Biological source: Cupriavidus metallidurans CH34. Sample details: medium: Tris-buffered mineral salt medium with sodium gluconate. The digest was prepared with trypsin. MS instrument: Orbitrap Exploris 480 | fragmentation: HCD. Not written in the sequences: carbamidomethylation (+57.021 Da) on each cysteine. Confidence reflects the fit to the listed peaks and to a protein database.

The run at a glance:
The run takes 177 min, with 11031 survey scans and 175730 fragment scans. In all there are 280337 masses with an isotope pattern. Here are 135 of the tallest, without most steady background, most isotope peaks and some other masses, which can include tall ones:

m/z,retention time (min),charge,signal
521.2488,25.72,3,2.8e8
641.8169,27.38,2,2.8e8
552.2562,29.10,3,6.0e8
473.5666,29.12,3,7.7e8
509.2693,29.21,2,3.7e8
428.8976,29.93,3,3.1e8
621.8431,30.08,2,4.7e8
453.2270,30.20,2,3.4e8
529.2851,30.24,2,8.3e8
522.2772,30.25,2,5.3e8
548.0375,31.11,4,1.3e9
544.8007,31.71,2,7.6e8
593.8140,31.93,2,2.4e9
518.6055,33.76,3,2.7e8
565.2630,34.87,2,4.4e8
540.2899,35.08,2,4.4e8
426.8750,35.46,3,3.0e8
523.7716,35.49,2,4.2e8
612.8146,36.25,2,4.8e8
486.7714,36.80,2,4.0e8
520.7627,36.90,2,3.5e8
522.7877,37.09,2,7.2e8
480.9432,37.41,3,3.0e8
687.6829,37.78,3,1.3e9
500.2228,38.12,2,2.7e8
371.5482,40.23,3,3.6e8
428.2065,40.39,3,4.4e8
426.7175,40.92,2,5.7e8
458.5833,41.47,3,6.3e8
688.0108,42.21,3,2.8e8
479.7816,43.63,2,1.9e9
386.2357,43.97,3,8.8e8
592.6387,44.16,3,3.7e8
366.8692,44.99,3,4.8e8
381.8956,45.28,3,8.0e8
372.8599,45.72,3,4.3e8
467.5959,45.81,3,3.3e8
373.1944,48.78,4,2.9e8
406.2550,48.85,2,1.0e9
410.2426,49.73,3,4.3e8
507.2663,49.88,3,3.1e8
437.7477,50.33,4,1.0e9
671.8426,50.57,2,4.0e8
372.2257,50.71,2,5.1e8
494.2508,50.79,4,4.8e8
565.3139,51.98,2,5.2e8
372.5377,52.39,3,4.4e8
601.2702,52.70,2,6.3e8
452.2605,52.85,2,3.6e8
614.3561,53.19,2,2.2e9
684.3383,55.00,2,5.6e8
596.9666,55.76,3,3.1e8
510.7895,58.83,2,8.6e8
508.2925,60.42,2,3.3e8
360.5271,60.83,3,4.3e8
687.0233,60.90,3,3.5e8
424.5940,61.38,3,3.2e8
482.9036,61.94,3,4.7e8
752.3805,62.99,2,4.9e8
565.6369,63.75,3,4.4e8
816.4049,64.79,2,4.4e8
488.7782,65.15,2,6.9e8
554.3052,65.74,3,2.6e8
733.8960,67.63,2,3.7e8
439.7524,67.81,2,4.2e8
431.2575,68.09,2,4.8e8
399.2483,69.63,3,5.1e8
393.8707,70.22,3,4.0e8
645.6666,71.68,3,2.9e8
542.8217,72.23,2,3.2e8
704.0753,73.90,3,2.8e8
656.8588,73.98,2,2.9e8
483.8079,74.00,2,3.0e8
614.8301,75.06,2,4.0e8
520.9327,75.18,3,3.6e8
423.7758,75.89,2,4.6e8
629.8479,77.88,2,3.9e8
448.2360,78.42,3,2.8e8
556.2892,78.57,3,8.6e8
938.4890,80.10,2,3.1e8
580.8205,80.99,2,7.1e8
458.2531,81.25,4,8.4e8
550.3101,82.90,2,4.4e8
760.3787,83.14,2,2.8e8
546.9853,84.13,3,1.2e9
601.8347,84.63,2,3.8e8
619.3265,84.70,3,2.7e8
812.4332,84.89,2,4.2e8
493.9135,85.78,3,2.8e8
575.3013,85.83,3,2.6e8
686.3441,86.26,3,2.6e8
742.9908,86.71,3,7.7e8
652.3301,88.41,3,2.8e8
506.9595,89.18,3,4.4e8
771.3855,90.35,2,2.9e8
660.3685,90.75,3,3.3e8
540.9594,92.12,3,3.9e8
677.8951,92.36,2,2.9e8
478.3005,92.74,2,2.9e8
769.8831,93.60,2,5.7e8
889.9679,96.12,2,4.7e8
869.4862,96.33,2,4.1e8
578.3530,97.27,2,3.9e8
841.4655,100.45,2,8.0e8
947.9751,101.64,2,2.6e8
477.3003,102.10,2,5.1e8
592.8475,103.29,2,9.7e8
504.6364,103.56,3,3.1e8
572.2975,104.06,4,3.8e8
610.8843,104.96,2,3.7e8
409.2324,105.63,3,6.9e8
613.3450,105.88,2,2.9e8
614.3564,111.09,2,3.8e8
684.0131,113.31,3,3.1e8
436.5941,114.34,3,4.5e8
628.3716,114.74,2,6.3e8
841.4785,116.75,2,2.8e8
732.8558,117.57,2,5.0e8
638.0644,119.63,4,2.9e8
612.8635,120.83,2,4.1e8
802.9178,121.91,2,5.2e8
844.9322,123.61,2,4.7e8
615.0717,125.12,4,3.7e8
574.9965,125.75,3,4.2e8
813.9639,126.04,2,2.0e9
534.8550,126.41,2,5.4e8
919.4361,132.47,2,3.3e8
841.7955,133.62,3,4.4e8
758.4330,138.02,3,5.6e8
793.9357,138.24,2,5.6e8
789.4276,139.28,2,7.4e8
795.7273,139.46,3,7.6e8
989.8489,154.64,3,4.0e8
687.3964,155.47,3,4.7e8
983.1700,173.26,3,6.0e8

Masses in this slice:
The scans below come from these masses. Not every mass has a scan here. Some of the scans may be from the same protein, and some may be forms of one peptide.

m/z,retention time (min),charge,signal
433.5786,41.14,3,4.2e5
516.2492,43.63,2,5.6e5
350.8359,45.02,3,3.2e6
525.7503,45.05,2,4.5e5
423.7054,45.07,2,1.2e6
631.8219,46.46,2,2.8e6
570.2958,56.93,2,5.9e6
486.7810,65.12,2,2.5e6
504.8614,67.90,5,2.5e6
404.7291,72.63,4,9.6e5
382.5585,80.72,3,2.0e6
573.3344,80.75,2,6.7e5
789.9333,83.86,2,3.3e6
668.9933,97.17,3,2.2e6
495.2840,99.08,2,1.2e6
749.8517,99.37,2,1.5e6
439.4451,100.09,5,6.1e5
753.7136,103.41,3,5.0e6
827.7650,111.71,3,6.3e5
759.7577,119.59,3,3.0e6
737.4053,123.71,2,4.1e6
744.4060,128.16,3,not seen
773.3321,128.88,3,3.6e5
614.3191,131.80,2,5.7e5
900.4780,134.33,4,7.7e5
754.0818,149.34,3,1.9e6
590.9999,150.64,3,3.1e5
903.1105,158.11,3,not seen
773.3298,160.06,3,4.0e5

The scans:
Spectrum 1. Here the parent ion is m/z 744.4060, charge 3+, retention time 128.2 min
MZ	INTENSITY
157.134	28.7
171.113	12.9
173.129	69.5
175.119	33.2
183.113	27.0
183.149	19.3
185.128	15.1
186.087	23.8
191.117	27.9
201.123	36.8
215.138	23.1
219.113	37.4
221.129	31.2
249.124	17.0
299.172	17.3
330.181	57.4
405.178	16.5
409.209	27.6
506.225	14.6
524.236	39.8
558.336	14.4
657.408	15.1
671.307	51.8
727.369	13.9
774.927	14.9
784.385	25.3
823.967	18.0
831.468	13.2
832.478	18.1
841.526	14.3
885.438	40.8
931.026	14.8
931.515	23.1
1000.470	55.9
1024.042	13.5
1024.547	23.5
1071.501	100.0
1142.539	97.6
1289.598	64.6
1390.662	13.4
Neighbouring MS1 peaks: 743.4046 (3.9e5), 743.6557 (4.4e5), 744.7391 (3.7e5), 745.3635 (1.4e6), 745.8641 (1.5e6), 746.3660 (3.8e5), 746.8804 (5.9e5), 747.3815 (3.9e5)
Ion assignments: no assignments
Suggested sequence: unidentified
Some peaks fit a peptide that may have been co-isolated: VTFAADTLFDFDK [z=2] - b2 201.12, y3 409.21, y4 524.24, y5 671.31, y6 784.39, y7 885.44, y9 1071.50, y10 1142.54, y11 1289.60

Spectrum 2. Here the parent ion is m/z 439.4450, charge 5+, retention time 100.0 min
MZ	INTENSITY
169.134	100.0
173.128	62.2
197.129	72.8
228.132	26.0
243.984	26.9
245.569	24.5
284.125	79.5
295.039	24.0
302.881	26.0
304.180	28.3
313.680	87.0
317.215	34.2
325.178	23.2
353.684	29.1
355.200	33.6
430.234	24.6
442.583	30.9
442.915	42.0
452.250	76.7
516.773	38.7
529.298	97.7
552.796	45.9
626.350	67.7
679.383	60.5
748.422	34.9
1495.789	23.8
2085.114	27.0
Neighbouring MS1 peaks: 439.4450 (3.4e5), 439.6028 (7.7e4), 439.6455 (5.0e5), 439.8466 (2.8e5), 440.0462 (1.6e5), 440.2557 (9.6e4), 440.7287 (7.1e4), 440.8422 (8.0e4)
Ion assignments:
* 317.22 = y3
* 529.30 = y5
* 626.35 = y6
* 313.68 = y6^2+
* 197.13 = b2
* 325.18 = b6^2+
* 748.42 = b7
* 516.77 = b9^2+
* 355.20 = y7-H2O^2+
* 169.13 = a2
* 284.13 = int PDA
Suggested sequence: PVFPHAVFHALHLTPPDAVK 90%

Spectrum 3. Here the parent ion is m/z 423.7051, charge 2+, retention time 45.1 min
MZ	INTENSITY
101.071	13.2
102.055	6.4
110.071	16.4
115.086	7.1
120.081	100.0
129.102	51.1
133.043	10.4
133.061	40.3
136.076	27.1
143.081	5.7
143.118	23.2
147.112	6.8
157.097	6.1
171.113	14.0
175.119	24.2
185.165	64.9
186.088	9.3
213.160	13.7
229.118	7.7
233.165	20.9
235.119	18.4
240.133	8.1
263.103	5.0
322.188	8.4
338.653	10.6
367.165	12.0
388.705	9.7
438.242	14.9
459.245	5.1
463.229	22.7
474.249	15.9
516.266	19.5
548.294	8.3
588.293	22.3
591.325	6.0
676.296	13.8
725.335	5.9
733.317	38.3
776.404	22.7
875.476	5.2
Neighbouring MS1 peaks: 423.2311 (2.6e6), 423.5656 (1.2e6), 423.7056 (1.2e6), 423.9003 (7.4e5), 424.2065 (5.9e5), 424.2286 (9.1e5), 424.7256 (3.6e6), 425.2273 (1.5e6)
Ion assignments:
* 175.12 = y1
* 322.19 = y2
* 459.25 = y3
* 516.27 = y4
* 676.30 = y5
* 338.65 = y5^2+
* 733.32 = y6
* 367.17 = y6^2+
* 171.11 = b2
* 143.12 = a2
* 110.07 = imm. H
* 120.08 = imm. F
* 133.04 = imm. C(cam)
Suggested sequence: LGCGHFR 99%

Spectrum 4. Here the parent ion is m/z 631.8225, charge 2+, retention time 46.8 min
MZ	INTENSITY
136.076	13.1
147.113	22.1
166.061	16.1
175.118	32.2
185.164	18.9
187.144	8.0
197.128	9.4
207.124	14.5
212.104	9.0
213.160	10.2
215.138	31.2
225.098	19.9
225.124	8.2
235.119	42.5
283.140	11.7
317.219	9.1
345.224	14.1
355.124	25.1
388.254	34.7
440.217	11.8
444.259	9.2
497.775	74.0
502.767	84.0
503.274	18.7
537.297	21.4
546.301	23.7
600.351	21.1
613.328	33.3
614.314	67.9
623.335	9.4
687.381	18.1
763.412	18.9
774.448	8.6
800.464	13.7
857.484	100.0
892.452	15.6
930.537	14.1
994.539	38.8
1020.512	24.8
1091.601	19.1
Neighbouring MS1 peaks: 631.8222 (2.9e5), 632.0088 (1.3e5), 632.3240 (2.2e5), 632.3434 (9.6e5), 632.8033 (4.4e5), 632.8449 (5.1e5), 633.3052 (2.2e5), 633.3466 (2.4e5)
Ion assignments:
* 175.12 = y1
* 444.26 = y4
* 600.35 = y6
* 763.41 = y7
* 892.45 = y8
* 1020.51 = y10
* 225.12 = b2-H2O
* 215.14 = a2
* 136.08 = imm. Y
Suggested sequence: EIGAEYGVAPTR 99%

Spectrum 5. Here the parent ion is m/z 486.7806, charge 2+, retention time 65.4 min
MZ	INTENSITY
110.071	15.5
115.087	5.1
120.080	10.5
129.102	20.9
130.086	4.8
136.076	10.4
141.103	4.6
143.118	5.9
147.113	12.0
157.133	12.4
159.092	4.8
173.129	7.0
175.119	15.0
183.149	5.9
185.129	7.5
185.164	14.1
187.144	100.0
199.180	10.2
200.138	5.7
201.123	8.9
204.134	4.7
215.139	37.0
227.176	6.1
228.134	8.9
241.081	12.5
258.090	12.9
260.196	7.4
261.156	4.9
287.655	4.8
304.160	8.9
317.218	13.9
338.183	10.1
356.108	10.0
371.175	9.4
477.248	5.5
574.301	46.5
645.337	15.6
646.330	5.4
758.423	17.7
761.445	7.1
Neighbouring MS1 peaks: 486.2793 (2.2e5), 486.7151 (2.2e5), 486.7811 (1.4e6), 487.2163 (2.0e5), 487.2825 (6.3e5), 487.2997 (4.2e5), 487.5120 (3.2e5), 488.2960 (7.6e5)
Ion assignments:
* 147.11 = y1
* 204.13 = y2
* 317.22 = y3
* 477.25 = y4
* 574.30 = y5
* 287.66 = y5^2+
* 645.34 = y6
* 758.42 = y7
* 215.14 = b2
* 129.10 = y1-H2O
* 130.09 = y1-NH3
* 187.14 = a2
* 157.13 = int LA-CO
* 185.13 = int LA
* 199.18 = int LL-CO
* 227.18 = int LL
* 258.09 = int PC
* 371.18 = int PCL
Suggested sequence: TLLAPCLGK 99%

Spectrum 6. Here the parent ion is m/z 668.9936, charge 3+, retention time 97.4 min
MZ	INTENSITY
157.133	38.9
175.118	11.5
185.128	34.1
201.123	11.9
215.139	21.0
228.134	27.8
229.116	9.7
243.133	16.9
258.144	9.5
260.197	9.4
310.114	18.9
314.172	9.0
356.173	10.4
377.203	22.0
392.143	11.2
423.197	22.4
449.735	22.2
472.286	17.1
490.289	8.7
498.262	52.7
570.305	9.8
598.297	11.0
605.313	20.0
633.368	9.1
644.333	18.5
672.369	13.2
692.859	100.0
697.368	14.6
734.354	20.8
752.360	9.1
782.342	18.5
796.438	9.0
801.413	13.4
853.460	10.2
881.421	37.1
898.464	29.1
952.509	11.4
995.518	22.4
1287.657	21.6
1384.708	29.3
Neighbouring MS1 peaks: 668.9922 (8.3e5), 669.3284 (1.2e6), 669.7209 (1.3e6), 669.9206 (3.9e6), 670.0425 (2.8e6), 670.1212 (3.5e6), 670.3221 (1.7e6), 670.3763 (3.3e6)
Ion assignments:
* 175.12 = y1
* 472.29 = y4
* 672.37 = y6
* 801.41 = y7
* 898.46 = y8
* 449.74 = y8^2+
* 995.52 = y9
* 498.26 = y9^2+
* 310.11 = b3
* 423.20 = b4
* 782.34 = b7
* 881.42 = b8
* 228.13 = y4-NH3^2+
* 734.35 = y13-H2O^2+
* 201.12 = int VT
Suggested sequence: DHGLPFDVEPPEAEPVTR 99%

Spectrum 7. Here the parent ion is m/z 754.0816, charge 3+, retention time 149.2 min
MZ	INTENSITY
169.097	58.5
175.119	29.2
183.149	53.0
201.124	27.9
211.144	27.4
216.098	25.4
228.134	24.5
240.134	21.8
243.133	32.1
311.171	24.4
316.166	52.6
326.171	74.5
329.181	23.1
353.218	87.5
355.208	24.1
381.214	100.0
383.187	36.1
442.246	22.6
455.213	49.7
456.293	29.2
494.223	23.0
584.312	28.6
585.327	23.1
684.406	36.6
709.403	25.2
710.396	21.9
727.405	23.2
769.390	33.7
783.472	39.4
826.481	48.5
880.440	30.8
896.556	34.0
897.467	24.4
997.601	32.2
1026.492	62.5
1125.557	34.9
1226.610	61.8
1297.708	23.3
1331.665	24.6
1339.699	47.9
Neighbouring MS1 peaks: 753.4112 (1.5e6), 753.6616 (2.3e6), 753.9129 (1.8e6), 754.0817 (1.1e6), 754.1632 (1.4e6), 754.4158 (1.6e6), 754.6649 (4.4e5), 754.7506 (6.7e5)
Ion assignments:
* 355.21 = y3
* 442.25 = y4
* 584.31 = y6
* 769.39 = y8
* 897.47 = y9
* 1026.49 = y10
* 1125.56 = y11
* 1226.61 = y12
* 1339.70 = y13
* 381.21 = b4
* 201.12 = y2-NH3
* 880.44 = y9-NH3
* 240.13 = a3
* 353.22 = a4
* 311.17 = int LNT-H2O
* 329.18 = int LNT
Suggested sequence: (pyro)-QGVLLLNTVLTVEQGQAASHAK 90%

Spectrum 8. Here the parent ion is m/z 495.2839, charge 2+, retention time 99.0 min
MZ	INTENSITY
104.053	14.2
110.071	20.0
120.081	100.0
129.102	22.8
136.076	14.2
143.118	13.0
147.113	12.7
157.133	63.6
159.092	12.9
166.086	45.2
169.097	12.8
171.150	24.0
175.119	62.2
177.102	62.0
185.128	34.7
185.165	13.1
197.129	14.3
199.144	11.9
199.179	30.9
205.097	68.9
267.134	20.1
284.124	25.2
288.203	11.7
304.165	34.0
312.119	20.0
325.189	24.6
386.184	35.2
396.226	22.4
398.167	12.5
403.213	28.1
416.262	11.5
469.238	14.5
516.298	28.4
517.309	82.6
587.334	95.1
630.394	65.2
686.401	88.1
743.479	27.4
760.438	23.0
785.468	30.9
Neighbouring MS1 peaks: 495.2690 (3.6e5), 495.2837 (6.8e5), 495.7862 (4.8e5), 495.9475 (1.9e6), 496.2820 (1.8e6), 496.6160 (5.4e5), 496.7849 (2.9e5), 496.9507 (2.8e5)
Ion assignments:
* 175.12 = y1
* 403.21 = y3
* 516.30 = y4
* 587.33 = y5
* 686.40 = y6
* 785.47 = y7
* 205.10 = b2
* 304.17 = b3
* 386.18 = y3-NH3
* 177.10 = a2
* 157.13 = int AL-CO
* 171.15 = int VV-CO
* 185.13 = int AL
* 199.14 = int VV
* 104.05 = imm. M
* 120.08 = imm. F
Suggested sequence: GFVVALPMR 99%

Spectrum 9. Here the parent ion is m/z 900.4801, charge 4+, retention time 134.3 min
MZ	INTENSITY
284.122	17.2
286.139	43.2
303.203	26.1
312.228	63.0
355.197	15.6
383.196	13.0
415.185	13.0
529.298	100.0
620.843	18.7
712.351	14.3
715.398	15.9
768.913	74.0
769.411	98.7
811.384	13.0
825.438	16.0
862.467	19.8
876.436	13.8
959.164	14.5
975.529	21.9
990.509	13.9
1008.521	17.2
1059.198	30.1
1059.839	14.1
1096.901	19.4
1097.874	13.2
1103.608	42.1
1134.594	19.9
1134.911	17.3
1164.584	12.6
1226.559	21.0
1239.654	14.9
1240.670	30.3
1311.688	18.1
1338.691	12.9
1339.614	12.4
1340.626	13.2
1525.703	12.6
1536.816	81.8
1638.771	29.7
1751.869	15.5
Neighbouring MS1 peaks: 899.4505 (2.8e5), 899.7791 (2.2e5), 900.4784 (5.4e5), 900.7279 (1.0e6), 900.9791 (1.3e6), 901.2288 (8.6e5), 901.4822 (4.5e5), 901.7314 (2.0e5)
Ion assignments:
* 303.20 = y3
* 529.30 = y5
* 715.40 = y7
* 862.47 = y8
* 1103.61 = y11
* 1240.67 = y12
* 620.84 = y12^2+
* 1536.82 = y15
* 768.91 = y15^2+
* 312.23 = b3
* 284.12 = int PEG
* 286.14 = int DGL
* 383.20 = int VPEG
* 415.19 = int DGLE
* 769.41 = y15^2+ isotope
Suggested sequence: VVILGQDPYHGTGVVDGLEIPQAHGLAFSVPEGVK 90%

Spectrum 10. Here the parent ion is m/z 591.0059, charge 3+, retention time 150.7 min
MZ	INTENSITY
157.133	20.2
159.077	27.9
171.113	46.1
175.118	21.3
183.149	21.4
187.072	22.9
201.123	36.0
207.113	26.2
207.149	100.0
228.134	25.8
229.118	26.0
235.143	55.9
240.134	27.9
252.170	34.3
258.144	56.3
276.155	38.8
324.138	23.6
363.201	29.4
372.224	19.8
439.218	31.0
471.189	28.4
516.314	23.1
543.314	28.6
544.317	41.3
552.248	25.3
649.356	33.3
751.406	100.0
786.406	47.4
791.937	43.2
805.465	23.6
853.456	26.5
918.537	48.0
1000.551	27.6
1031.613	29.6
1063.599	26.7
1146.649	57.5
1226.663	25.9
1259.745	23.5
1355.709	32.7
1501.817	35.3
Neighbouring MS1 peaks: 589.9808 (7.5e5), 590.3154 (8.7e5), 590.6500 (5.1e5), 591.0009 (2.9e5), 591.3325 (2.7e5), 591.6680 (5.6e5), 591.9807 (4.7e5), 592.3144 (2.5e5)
Ion assignments: no assignments
Suggested sequence: not identified

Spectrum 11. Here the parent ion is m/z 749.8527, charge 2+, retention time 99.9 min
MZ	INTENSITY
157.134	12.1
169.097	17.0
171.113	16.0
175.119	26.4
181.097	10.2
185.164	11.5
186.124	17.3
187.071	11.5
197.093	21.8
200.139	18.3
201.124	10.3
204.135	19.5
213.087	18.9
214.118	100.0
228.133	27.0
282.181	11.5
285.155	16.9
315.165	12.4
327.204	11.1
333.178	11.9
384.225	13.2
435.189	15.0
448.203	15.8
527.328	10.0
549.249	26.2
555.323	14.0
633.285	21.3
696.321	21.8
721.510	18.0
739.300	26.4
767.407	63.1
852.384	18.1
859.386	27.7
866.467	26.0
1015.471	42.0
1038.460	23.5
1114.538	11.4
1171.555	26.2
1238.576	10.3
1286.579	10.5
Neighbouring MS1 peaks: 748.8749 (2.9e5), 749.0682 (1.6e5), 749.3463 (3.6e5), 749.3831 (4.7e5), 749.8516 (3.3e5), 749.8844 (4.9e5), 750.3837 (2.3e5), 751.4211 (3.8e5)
Ion assignments:
* 175.12 = y1
* 739.30 = y6
* 852.38 = y7
* 1038.46 = y8
* 1238.58 = y10
Suggested sequence: YPSLWIYGDNDR 90%
Another precursor seems to contribute: VNLGVGVYFTDEGK [z=2] - y2 204.14, b2 214.12, b3 327.20, y3 333.18, b4 384.23, y4 448.20, y5 549.25, y6 696.32, y7 859.39, y9 1015.47, y10 1114.54, y11 1171.56

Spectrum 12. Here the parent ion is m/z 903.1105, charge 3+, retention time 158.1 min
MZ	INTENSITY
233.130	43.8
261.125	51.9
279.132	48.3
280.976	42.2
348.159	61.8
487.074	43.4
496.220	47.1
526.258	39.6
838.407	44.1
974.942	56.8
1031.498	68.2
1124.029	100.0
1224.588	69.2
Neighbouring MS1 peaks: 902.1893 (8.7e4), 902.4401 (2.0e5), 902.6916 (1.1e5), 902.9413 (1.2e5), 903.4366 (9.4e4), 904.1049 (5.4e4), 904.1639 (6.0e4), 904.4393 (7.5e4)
Ion assignments: no assignments
Suggested sequence: no peptide assigned

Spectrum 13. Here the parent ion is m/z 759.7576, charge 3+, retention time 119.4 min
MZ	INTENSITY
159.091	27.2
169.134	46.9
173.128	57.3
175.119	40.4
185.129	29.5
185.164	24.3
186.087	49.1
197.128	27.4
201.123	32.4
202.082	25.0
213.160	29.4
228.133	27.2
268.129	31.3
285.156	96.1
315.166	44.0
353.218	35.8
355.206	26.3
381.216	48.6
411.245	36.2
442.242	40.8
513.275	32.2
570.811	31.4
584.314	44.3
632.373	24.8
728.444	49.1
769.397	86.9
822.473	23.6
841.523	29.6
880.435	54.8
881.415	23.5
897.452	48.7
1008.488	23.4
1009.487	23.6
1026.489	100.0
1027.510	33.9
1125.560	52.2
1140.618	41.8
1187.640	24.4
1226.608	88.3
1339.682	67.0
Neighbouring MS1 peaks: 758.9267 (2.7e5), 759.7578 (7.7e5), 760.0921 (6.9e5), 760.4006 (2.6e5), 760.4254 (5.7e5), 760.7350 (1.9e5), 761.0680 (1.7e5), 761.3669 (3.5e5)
Relative to scan 7, the neutral mass is about 17.03 Da heavier. Shared peaks include that scan's y4, y6, y8, y9, y10, y11, y12 and y13.
Ion assignments:
* 355.21 = y3
* 442.24 = y4
* 513.28 = y5
* 584.31 = y6
* 769.40 = y8
* 897.45 = y9
* 1026.49 = y10
* 1125.56 = y11
* 1226.61 = y12
* 1339.68 = y13
* 186.09 = b2
* 285.16 = b3
* 201.12 = y2-NH3
* 880.44 = y9-NH3
* 1008.49 = y10-H2O
* 268.13 = b3-NH3
* 381.22 = b4-NH3
* 822.47 = b8-NH3
* 185.16 = int VL-CO
* 213.16 = int VL
* 228.13 = int LN
* 315.17 = int NTV
* 1009.49 = y10-H2O isotope
Suggested sequence: QGVLLLNTVLTVEQGQAASHAK 99%

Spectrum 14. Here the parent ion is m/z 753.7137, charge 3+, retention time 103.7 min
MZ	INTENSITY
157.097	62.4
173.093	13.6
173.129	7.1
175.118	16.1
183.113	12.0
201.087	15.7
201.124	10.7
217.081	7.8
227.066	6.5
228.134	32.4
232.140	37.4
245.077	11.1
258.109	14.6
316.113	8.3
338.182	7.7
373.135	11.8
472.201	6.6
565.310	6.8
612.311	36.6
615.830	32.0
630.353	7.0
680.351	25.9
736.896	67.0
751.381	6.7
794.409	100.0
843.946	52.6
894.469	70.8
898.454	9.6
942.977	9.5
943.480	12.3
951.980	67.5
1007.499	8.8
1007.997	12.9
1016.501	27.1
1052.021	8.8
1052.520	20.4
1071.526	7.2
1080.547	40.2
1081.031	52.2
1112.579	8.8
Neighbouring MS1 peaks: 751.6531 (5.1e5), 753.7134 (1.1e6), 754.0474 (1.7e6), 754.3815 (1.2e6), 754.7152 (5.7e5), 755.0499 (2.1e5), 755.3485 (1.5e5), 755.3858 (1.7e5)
Ion assignments:
* 175.12 = y1
* 232.14 = y2
* 612.31 = y6
* 565.31 = y10^2+
* 615.83 = y11^2+
* 680.35 = y12^2+
* 736.90 = y13^2+
* 794.41 = y14^2+
* 843.95 = y15^2+
* 894.47 = y16^2+
* 951.98 = y17^2+
* 1016.50 = y18^2+
* 1052.02 = y19^2+
* 157.10 = b2
* 228.13 = b3
* 472.20 = b5
* 751.38 = y7-NH3
* 898.45 = y8-NH3
* 1112.58 = y10-NH3
* 942.98 = y17-H2O^2+
* 943.48 = y17-NH3^2+
* 1007.50 = y18-H2O^2+
* 1008.00 = y18-NH3^2+
* 1071.53 = y20-H2O^2+
* 173.09 = int AE-CO
* 173.13 = int TV-CO
* 183.11 = int TV-H2O
* 201.09 = int AE
* 201.12 = int TV
* 217.08 = int DT
* 227.07 = int ED-H2O
* 245.08 = int ED
* 258.11 = int GAE
* 316.11 = int AED
* 373.14 = int GAED
* 1052.52 = y19^2+ isotope
Suggested sequence: VGAEDTVDLETTIFRPPGEGR 99%

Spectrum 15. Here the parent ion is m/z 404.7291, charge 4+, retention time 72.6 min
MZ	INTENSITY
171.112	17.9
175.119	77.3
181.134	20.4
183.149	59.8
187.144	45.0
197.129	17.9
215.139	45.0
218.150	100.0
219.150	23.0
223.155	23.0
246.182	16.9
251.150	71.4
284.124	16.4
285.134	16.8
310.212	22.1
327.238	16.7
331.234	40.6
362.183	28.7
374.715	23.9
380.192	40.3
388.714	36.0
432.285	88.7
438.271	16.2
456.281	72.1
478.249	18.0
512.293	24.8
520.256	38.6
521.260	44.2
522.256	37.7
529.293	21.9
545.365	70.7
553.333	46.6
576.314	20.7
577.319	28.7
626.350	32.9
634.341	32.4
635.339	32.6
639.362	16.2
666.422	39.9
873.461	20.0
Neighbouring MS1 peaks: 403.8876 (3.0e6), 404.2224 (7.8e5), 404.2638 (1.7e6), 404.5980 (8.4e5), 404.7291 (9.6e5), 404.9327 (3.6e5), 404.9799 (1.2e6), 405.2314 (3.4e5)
Ion assignments:
* 246.18 = y2
* 529.29 = y5
* 626.35 = y6
* 171.11 = b2
* 639.36 = b6
* 388.71 = b7^2+
Suggested sequence: AVFHALHLTPPDAVK 90%

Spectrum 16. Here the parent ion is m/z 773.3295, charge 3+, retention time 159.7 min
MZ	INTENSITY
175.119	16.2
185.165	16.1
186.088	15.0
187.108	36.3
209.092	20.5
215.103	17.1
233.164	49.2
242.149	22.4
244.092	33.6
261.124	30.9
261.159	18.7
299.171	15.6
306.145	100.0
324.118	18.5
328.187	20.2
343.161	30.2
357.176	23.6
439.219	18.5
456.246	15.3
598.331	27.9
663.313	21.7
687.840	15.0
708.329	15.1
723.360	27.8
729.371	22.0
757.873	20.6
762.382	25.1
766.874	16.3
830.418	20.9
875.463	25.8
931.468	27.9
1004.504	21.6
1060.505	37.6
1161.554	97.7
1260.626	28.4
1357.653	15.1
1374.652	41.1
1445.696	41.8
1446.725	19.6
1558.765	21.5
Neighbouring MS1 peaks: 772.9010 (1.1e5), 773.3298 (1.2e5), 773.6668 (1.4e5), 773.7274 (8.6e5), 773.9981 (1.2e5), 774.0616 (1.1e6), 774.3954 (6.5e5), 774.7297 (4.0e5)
Ion assignments:
* 175.12 = y1
* 244.09 = b2
Suggested sequence: NESCSGWENNLVDVFGDYGR 60%; alternatively something unlisted 40%
Another precursor seems to contribute: SAFLQDVLANVTETTMHNLSK [z=3] - b3 306.15, y5 598.33, y6 729.37, y7 830.42, y8 931.47, y9 1060.51, y10 1161.55, y11 1260.63, y13 1445.70

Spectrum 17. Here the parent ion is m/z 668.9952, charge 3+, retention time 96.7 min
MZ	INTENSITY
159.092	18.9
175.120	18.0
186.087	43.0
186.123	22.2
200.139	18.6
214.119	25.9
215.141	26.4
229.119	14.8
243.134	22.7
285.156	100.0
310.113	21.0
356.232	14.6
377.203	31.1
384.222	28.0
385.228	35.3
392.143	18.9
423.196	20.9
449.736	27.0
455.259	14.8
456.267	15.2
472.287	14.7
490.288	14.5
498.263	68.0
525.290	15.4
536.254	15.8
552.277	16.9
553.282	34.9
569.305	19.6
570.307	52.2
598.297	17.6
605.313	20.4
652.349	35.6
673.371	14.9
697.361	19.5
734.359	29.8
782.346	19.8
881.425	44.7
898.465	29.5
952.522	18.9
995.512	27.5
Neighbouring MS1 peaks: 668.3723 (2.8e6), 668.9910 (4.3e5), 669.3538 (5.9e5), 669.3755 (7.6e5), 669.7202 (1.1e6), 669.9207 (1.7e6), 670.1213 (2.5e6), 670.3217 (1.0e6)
Same precursor as scan 6. The peaks in common include scan 6's b7, b8, y1, y4, y8, y8^2+, y9 and y9^2+.
Ion assignments:
* 175.12 = y1
* 472.29 = y4
* 898.47 = y8
* 449.74 = y8^2+
* 995.51 = y9
* 498.26 = y9^2+
* 310.11 = b3
* 423.20 = b4
* 782.35 = b7
* 881.43 = b8
* 455.26 = y4-NH3
* 734.36 = y13-H2O^2+
Suggested sequence: DHGLPFDVEPPEAEPVTR 90%

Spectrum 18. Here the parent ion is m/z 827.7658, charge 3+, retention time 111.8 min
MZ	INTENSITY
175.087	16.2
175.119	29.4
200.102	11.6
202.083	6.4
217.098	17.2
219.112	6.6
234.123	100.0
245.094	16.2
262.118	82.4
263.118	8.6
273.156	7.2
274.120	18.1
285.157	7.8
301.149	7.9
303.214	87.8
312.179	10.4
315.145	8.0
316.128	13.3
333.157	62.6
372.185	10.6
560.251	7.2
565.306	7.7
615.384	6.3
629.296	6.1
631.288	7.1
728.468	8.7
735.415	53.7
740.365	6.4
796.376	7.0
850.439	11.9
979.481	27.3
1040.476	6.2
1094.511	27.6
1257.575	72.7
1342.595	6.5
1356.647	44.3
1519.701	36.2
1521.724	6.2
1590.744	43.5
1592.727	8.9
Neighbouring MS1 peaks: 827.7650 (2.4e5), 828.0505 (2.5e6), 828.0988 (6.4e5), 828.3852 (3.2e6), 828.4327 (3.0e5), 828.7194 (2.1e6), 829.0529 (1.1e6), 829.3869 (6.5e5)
Ion assignments: no assignments
Suggested sequence: not identified
Some peaks fit a peptide that may have been co-isolated: NFAAGMSGGVAYVYDEDGLFDKR [z=3] - y1 175.12, b2 262.12, y2 303.21, b3 333.16, y4 565.31, y6 735.42, y7 850.44, y8 979.48, y9 1094.51, y10 1257.58, y11 1356.65, y12 1519.70, y13 1590.74

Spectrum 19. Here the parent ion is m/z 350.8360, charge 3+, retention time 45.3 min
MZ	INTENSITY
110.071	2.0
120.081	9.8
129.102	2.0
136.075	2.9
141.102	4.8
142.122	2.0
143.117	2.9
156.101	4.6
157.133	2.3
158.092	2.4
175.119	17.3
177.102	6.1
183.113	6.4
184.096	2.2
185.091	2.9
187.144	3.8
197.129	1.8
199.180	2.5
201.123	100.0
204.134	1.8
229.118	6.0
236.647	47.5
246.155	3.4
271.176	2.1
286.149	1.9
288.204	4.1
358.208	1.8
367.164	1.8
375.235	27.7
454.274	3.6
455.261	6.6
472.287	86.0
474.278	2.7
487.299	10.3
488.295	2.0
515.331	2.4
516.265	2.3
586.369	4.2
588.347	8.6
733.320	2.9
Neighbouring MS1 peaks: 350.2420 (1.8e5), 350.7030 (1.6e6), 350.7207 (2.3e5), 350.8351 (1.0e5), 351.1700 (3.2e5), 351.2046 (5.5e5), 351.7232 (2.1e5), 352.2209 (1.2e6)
Compared with scan 3, this peptide measures about 204.09 Da heavier. Shared peaks include that scan's y1, y4, y6 and y6^2+.
Ion assignments:
* 175.12 = y1
* 516.27 = y4
* 733.32 = y6
* 367.16 = y6^2+
* 158.09 = y1-NH3
* 177.10 = a2
* 110.07 = imm. H
* 120.08 = imm. F
Suggested sequence: GFLGCGHFR 90%

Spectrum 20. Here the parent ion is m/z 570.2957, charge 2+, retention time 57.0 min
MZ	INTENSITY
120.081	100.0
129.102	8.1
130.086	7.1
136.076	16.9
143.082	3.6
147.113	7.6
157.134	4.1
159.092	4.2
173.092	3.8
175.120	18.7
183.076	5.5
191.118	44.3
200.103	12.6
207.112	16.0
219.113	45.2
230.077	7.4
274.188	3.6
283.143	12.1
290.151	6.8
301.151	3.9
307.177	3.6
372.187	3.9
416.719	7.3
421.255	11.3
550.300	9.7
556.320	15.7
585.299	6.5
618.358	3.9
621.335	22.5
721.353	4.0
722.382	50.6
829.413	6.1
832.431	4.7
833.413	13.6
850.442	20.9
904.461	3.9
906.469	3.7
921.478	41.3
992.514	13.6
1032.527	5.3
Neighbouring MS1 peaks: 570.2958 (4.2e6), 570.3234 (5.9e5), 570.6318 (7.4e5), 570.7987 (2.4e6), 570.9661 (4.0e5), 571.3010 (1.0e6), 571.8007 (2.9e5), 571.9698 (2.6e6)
Ion assignments:
* 175.12 = y1
* 274.19 = y2
* 421.26 = y3
* 550.30 = y4
* 621.34 = y5
* 722.38 = y6
* 850.44 = y7
* 921.48 = y8
* 992.51 = y9
* 219.11 = b2
* 290.15 = b3
* 832.43 = y7-H2O
* 833.41 = y7-NH3
* 416.72 = y7-H2O^2+
* 191.12 = a2
* 143.08 = int AA
* 173.09 = int TA
* 200.10 = int AQ
* 301.15 = int AQT
* 372.19 = int AAQT
* 120.08 = imm. F
Suggested sequence: FAAQTAEFVR 99%

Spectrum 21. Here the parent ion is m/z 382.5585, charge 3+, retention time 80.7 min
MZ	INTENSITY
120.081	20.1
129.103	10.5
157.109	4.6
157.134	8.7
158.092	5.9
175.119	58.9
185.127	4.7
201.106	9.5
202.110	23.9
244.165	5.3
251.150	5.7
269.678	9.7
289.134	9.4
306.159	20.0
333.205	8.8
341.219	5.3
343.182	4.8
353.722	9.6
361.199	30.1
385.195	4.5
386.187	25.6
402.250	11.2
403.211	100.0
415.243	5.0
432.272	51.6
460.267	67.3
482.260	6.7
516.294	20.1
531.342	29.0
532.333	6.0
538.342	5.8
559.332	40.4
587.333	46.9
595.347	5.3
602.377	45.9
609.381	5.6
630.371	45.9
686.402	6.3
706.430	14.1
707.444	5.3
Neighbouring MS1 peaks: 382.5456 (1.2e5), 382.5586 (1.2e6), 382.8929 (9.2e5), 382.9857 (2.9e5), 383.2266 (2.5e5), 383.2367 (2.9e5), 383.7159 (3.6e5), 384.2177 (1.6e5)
Against scan 8, this peptide measures about 156.10 Da heavier. Recurring here: that scan's y1, y3, y4, y5 and y6. Shifted by that mass: that scan's b2 to 361.20 (b3 here), b3 to 460.27 (b4 here).
Ion assignments:
* 175.12 = y1
* 306.16 = y2
* 403.21 = y3
* 202.11 = y3^2+
* 516.29 = y4
* 587.33 = y5
* 686.40 = y6
* 361.20 = b3
* 460.27 = b4
* 559.33 = b5
* 630.37 = b6
* 157.11 = y1-H2O
* 158.09 = y1-NH3
* 289.13 = y2-NH3
* 386.19 = y3-NH3
* 333.21 = a3
* 432.27 = a4
* 531.34 = a5
* 602.38 = a6
* 157.13 = int AL-CO
* 185.13 = int AL
* 120.08 = imm. F
Suggested sequence: RGFVVALPMR 99%

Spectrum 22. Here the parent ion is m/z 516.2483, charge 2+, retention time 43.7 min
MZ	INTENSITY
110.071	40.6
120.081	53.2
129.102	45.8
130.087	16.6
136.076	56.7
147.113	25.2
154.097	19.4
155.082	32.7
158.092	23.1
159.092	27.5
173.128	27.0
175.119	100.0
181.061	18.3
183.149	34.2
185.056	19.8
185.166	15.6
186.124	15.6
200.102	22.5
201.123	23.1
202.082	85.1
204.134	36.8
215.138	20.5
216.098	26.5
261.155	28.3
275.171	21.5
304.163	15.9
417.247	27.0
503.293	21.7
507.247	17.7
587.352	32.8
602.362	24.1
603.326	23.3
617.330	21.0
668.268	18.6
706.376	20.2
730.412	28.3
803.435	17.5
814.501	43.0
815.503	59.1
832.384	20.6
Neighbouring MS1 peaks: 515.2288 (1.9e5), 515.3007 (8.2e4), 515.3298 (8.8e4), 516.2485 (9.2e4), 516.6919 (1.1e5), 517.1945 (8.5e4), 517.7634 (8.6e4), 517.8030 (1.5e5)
Ion assignments:
* 175.12 = y1
* 304.16 = y2
* 417.25 = y3
* 603.33 = y4
* 832.38 = y6
* 200.10 = b2
* 158.09 = y1-NH3
* 507.25 = prec-H2O^2+
* 159.09 = imm. W
Suggested sequence: QANDWLER 99%

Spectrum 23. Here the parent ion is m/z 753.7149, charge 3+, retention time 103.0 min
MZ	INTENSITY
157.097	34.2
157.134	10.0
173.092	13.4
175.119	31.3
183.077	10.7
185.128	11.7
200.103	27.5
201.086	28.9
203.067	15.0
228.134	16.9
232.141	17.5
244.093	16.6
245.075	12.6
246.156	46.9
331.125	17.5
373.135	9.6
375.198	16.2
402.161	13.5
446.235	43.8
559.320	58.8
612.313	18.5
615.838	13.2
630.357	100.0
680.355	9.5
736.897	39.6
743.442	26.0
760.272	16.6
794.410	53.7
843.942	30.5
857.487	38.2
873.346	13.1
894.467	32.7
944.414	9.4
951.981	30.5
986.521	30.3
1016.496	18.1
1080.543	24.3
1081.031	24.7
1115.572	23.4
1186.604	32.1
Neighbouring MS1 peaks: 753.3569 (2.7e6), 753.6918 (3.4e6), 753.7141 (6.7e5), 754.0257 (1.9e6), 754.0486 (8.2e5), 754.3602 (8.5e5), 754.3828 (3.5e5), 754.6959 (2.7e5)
The same precursor as scan 14. Recurring here: that scan's y11^2+, y12^2+, y13^2+, y14^2+, y15^2+, y16^2+, y17^2+ and y18^2+.
Ion assignments:
* 175.12 = y1
* 232.14 = y2
* 612.31 = y6
* 615.84 = y11^2+
* 680.36 = y12^2+
* 736.90 = y13^2+
* 794.41 = y14^2+
* 843.94 = y15^2+
* 894.47 = y16^2+
* 951.98 = y17^2+
* 1016.50 = y18^2+
* 1080.54 = y20^2+
* 157.10 = b2
* 228.13 = b3
* 244.09 = int GEG
* 373.14 = int GAED
Suggested sequence: VGAEDTVDLETTIFRPPGEGR 99%
Another precursor seems to contribute: SDQANDELAQAEENLALAEAR [z=3] - b2 203.07, y2 246.16, b3 331.13, y3 375.20, b4 402.16, y4 446.24, y5 559.32, y6 630.36, y7 743.44, b7 760.27, y8 857.49, y9 986.52, y10 1115.57, y11 1186.60

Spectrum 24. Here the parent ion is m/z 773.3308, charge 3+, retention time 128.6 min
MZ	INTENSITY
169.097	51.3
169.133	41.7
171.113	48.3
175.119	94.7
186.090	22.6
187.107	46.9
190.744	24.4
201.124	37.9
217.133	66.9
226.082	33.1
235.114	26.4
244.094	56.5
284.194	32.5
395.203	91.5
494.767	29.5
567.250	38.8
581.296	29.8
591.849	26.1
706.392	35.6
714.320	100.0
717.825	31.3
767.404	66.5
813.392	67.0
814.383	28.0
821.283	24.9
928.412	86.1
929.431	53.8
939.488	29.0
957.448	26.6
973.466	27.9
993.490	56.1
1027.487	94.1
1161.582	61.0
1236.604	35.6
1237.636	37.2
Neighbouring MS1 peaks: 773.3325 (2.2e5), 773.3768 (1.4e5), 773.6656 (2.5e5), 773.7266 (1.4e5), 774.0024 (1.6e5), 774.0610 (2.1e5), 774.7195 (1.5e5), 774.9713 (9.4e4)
Ion assignments:
* 175.12 = y1
* 395.20 = y3
* 567.25 = y5
* 714.32 = y6
* 813.39 = y7
* 928.41 = y8
* 1027.49 = y9
* 244.09 = b2
* 821.28 = b7
* 1236.60 = y11-H2O
* 226.08 = b2-H2O
Suggested sequence: NESCSGWENNLVDVFGDYGR 90%

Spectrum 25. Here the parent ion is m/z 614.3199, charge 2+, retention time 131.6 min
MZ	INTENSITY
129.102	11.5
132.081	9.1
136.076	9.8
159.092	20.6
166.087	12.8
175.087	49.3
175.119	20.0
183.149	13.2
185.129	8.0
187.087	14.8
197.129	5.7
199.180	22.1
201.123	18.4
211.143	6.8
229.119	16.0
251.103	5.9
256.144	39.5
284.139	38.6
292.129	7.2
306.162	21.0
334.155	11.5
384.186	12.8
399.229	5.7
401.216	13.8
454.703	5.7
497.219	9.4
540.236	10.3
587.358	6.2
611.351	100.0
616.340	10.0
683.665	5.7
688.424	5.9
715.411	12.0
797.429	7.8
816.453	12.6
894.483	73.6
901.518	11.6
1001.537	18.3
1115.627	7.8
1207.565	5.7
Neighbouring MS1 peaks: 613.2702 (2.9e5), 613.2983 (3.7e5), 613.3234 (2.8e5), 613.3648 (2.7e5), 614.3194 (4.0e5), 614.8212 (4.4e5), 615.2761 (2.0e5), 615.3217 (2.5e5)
Ion assignments:
* 175.12 = y1
* 401.22 = y3
* 611.35 = y5
* 797.43 = y6
* 894.48 = y7
* 334.16 = b2
* 384.19 = y3-NH3
* 306.16 = a2
* 183.15 = int PL-CO
* 211.14 = int PL
* 256.14 = int WP-CO
* 284.14 = int WP
* 159.09 = imm. W
Suggested sequence: FWPWPLPER 95%

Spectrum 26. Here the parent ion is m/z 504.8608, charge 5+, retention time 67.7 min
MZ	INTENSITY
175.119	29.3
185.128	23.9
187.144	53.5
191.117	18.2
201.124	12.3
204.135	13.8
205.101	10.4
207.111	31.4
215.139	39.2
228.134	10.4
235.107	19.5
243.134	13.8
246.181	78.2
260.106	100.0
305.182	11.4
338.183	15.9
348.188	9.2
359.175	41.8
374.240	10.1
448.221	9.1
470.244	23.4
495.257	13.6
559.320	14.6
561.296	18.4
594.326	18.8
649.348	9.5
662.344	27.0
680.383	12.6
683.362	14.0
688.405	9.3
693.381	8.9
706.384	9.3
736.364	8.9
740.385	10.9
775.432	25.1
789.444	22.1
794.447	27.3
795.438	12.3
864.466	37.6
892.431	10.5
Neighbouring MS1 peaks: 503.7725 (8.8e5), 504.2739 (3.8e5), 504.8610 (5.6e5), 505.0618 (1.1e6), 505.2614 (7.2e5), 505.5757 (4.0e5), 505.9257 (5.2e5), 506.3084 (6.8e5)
Ion assignments:
* 175.12 = y1
* 470.24 = y4
* 680.38 = y6
* 864.47 = y8
* 185.13 = b2
* 594.33 = b6-H2O
Suggested sequence: ALLEGQTHCVLEAPHPSPLSAHR 90%

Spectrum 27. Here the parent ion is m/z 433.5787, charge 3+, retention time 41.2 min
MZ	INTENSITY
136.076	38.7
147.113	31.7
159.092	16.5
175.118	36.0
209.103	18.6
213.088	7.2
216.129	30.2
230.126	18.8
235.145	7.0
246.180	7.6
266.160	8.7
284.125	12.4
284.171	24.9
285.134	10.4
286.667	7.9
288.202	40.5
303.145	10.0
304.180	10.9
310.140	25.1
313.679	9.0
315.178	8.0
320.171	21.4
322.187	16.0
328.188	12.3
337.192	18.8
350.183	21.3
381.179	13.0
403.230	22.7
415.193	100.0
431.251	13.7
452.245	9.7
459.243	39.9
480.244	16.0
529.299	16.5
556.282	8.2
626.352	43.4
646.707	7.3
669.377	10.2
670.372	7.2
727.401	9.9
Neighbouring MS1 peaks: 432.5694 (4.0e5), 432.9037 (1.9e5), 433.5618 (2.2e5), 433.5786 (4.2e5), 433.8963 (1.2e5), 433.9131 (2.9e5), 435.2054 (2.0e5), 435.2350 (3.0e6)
Against scan 15, the neutral mass is about 317.17 Da lighter. Recurring here: scan 15's y2, y5 and y6. Shifted by that mass, divided by the ion's charge: that scan's b6 to 322.19 (b3 here), b7^2+ to 230.13 (b4^2+ here).
Ion assignments:
* 147.11 = y1
* 246.18 = y2
* 529.30 = y5
* 626.35 = y6
* 313.68 = y6^2+
* 727.40 = y7
* 209.10 = b2
* 322.19 = b3
* 459.24 = b4
* 230.13 = b4^2+
* 286.67 = b5^2+
* 337.19 = b6^2+
* 304.18 = b3-H2O
* 328.19 = b6-H2O^2+
* 431.25 = a4
* 284.13 = int PDA
* 310.14 = int PPD
* 381.18 = int PPDA
* 480.24 = int PPDAV
Suggested sequence: HALHLTPPDAVK 99%

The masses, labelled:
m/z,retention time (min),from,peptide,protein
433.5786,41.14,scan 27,HALHLTPPDAVK,ung
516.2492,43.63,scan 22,QANDWLER,ung
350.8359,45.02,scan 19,GFLGCGHFR,ung
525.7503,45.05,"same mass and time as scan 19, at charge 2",GFLGCGHFR,ung
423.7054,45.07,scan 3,LGCGHFR,ung
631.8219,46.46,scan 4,EIGAEYGVAPTR,ung
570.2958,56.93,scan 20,FAAQTAEFVR,Conserved hypothetical signal peptide protein (Q1LS78)
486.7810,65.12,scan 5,TLLAPCLGK,ung
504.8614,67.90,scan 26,ALLEGQTHCVLEAPHPSPLSAHR,ung
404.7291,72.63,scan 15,AVFHALHLTPPDAVK,ung
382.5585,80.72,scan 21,RGFVVALPMR,Conserved hypothetical signal peptide protein (Q1LS78)
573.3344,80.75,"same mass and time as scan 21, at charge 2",RGFVVALPMR,Conserved hypothetical signal peptide protein (Q1LS78)
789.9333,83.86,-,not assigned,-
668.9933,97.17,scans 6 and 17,DHGLPFDVEPPEAEPVTR,Conserved hypothetical signal peptide protein (Q1LS78)
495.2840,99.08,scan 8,GFVVALPMR,Conserved hypothetical signal peptide protein (Q1LS78)
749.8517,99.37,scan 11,YPSLWIYGDNDR,Conserved hypothetical signal peptide protein (Q1LS78)
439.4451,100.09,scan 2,PVFPHAVFHALHLTPPDAVK,ung
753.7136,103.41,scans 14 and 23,VGAEDTVDLETTIFRPPGEGR,Conserved hypothetical signal peptide protein (Q1LS78)
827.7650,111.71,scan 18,not assigned,-
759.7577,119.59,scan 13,QGVLLLNTVLTVEQGQAASHAK,ung
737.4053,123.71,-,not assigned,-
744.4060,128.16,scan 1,not assigned,-
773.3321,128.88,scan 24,NESCSGWENNLVDVFGDYGR,Conserved hypothetical signal peptide protein (Q1LS78)
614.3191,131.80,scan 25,FWPWPLPER,Conserved hypothetical signal peptide protein (Q1LS78)
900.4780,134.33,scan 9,VVILGQDPYHGTGVVDGLEIPQAHGLAFSVPEGVK,ung
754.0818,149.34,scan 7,(pyro)-QGVLLLNTVLTVEQGQAASHAK,ung
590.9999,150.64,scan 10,not assigned,-
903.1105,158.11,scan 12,not assigned,-
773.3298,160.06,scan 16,NESCSGWENNLVDVFGDYGR (uncertain),"Conserved hypothetical signal peptide protein (Q1LS78), if the peptide is right"

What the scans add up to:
- Scans 2, 3, 4, 5, 7, 9, 13, 15, 19, 22, 26 and 27: 11 peptides of Uracil-DNA glycosylase (ung, Q1LIH1). These scans cover residues 36-44, 63-117, 128-139, 150-171 and 206-245 of its 256 residues.
- Scans 6, 8, 11, 14, 17, 20, 21, 23, 24 and 25: 8 peptides of Conserved hypothetical signal peptide protein (Rmet_0112, Q1LS78). These scans cover residues 45-65, 88-107, 188-207, 211-231 and 282-299 of its 309 residues. Scan 16 may belong here too.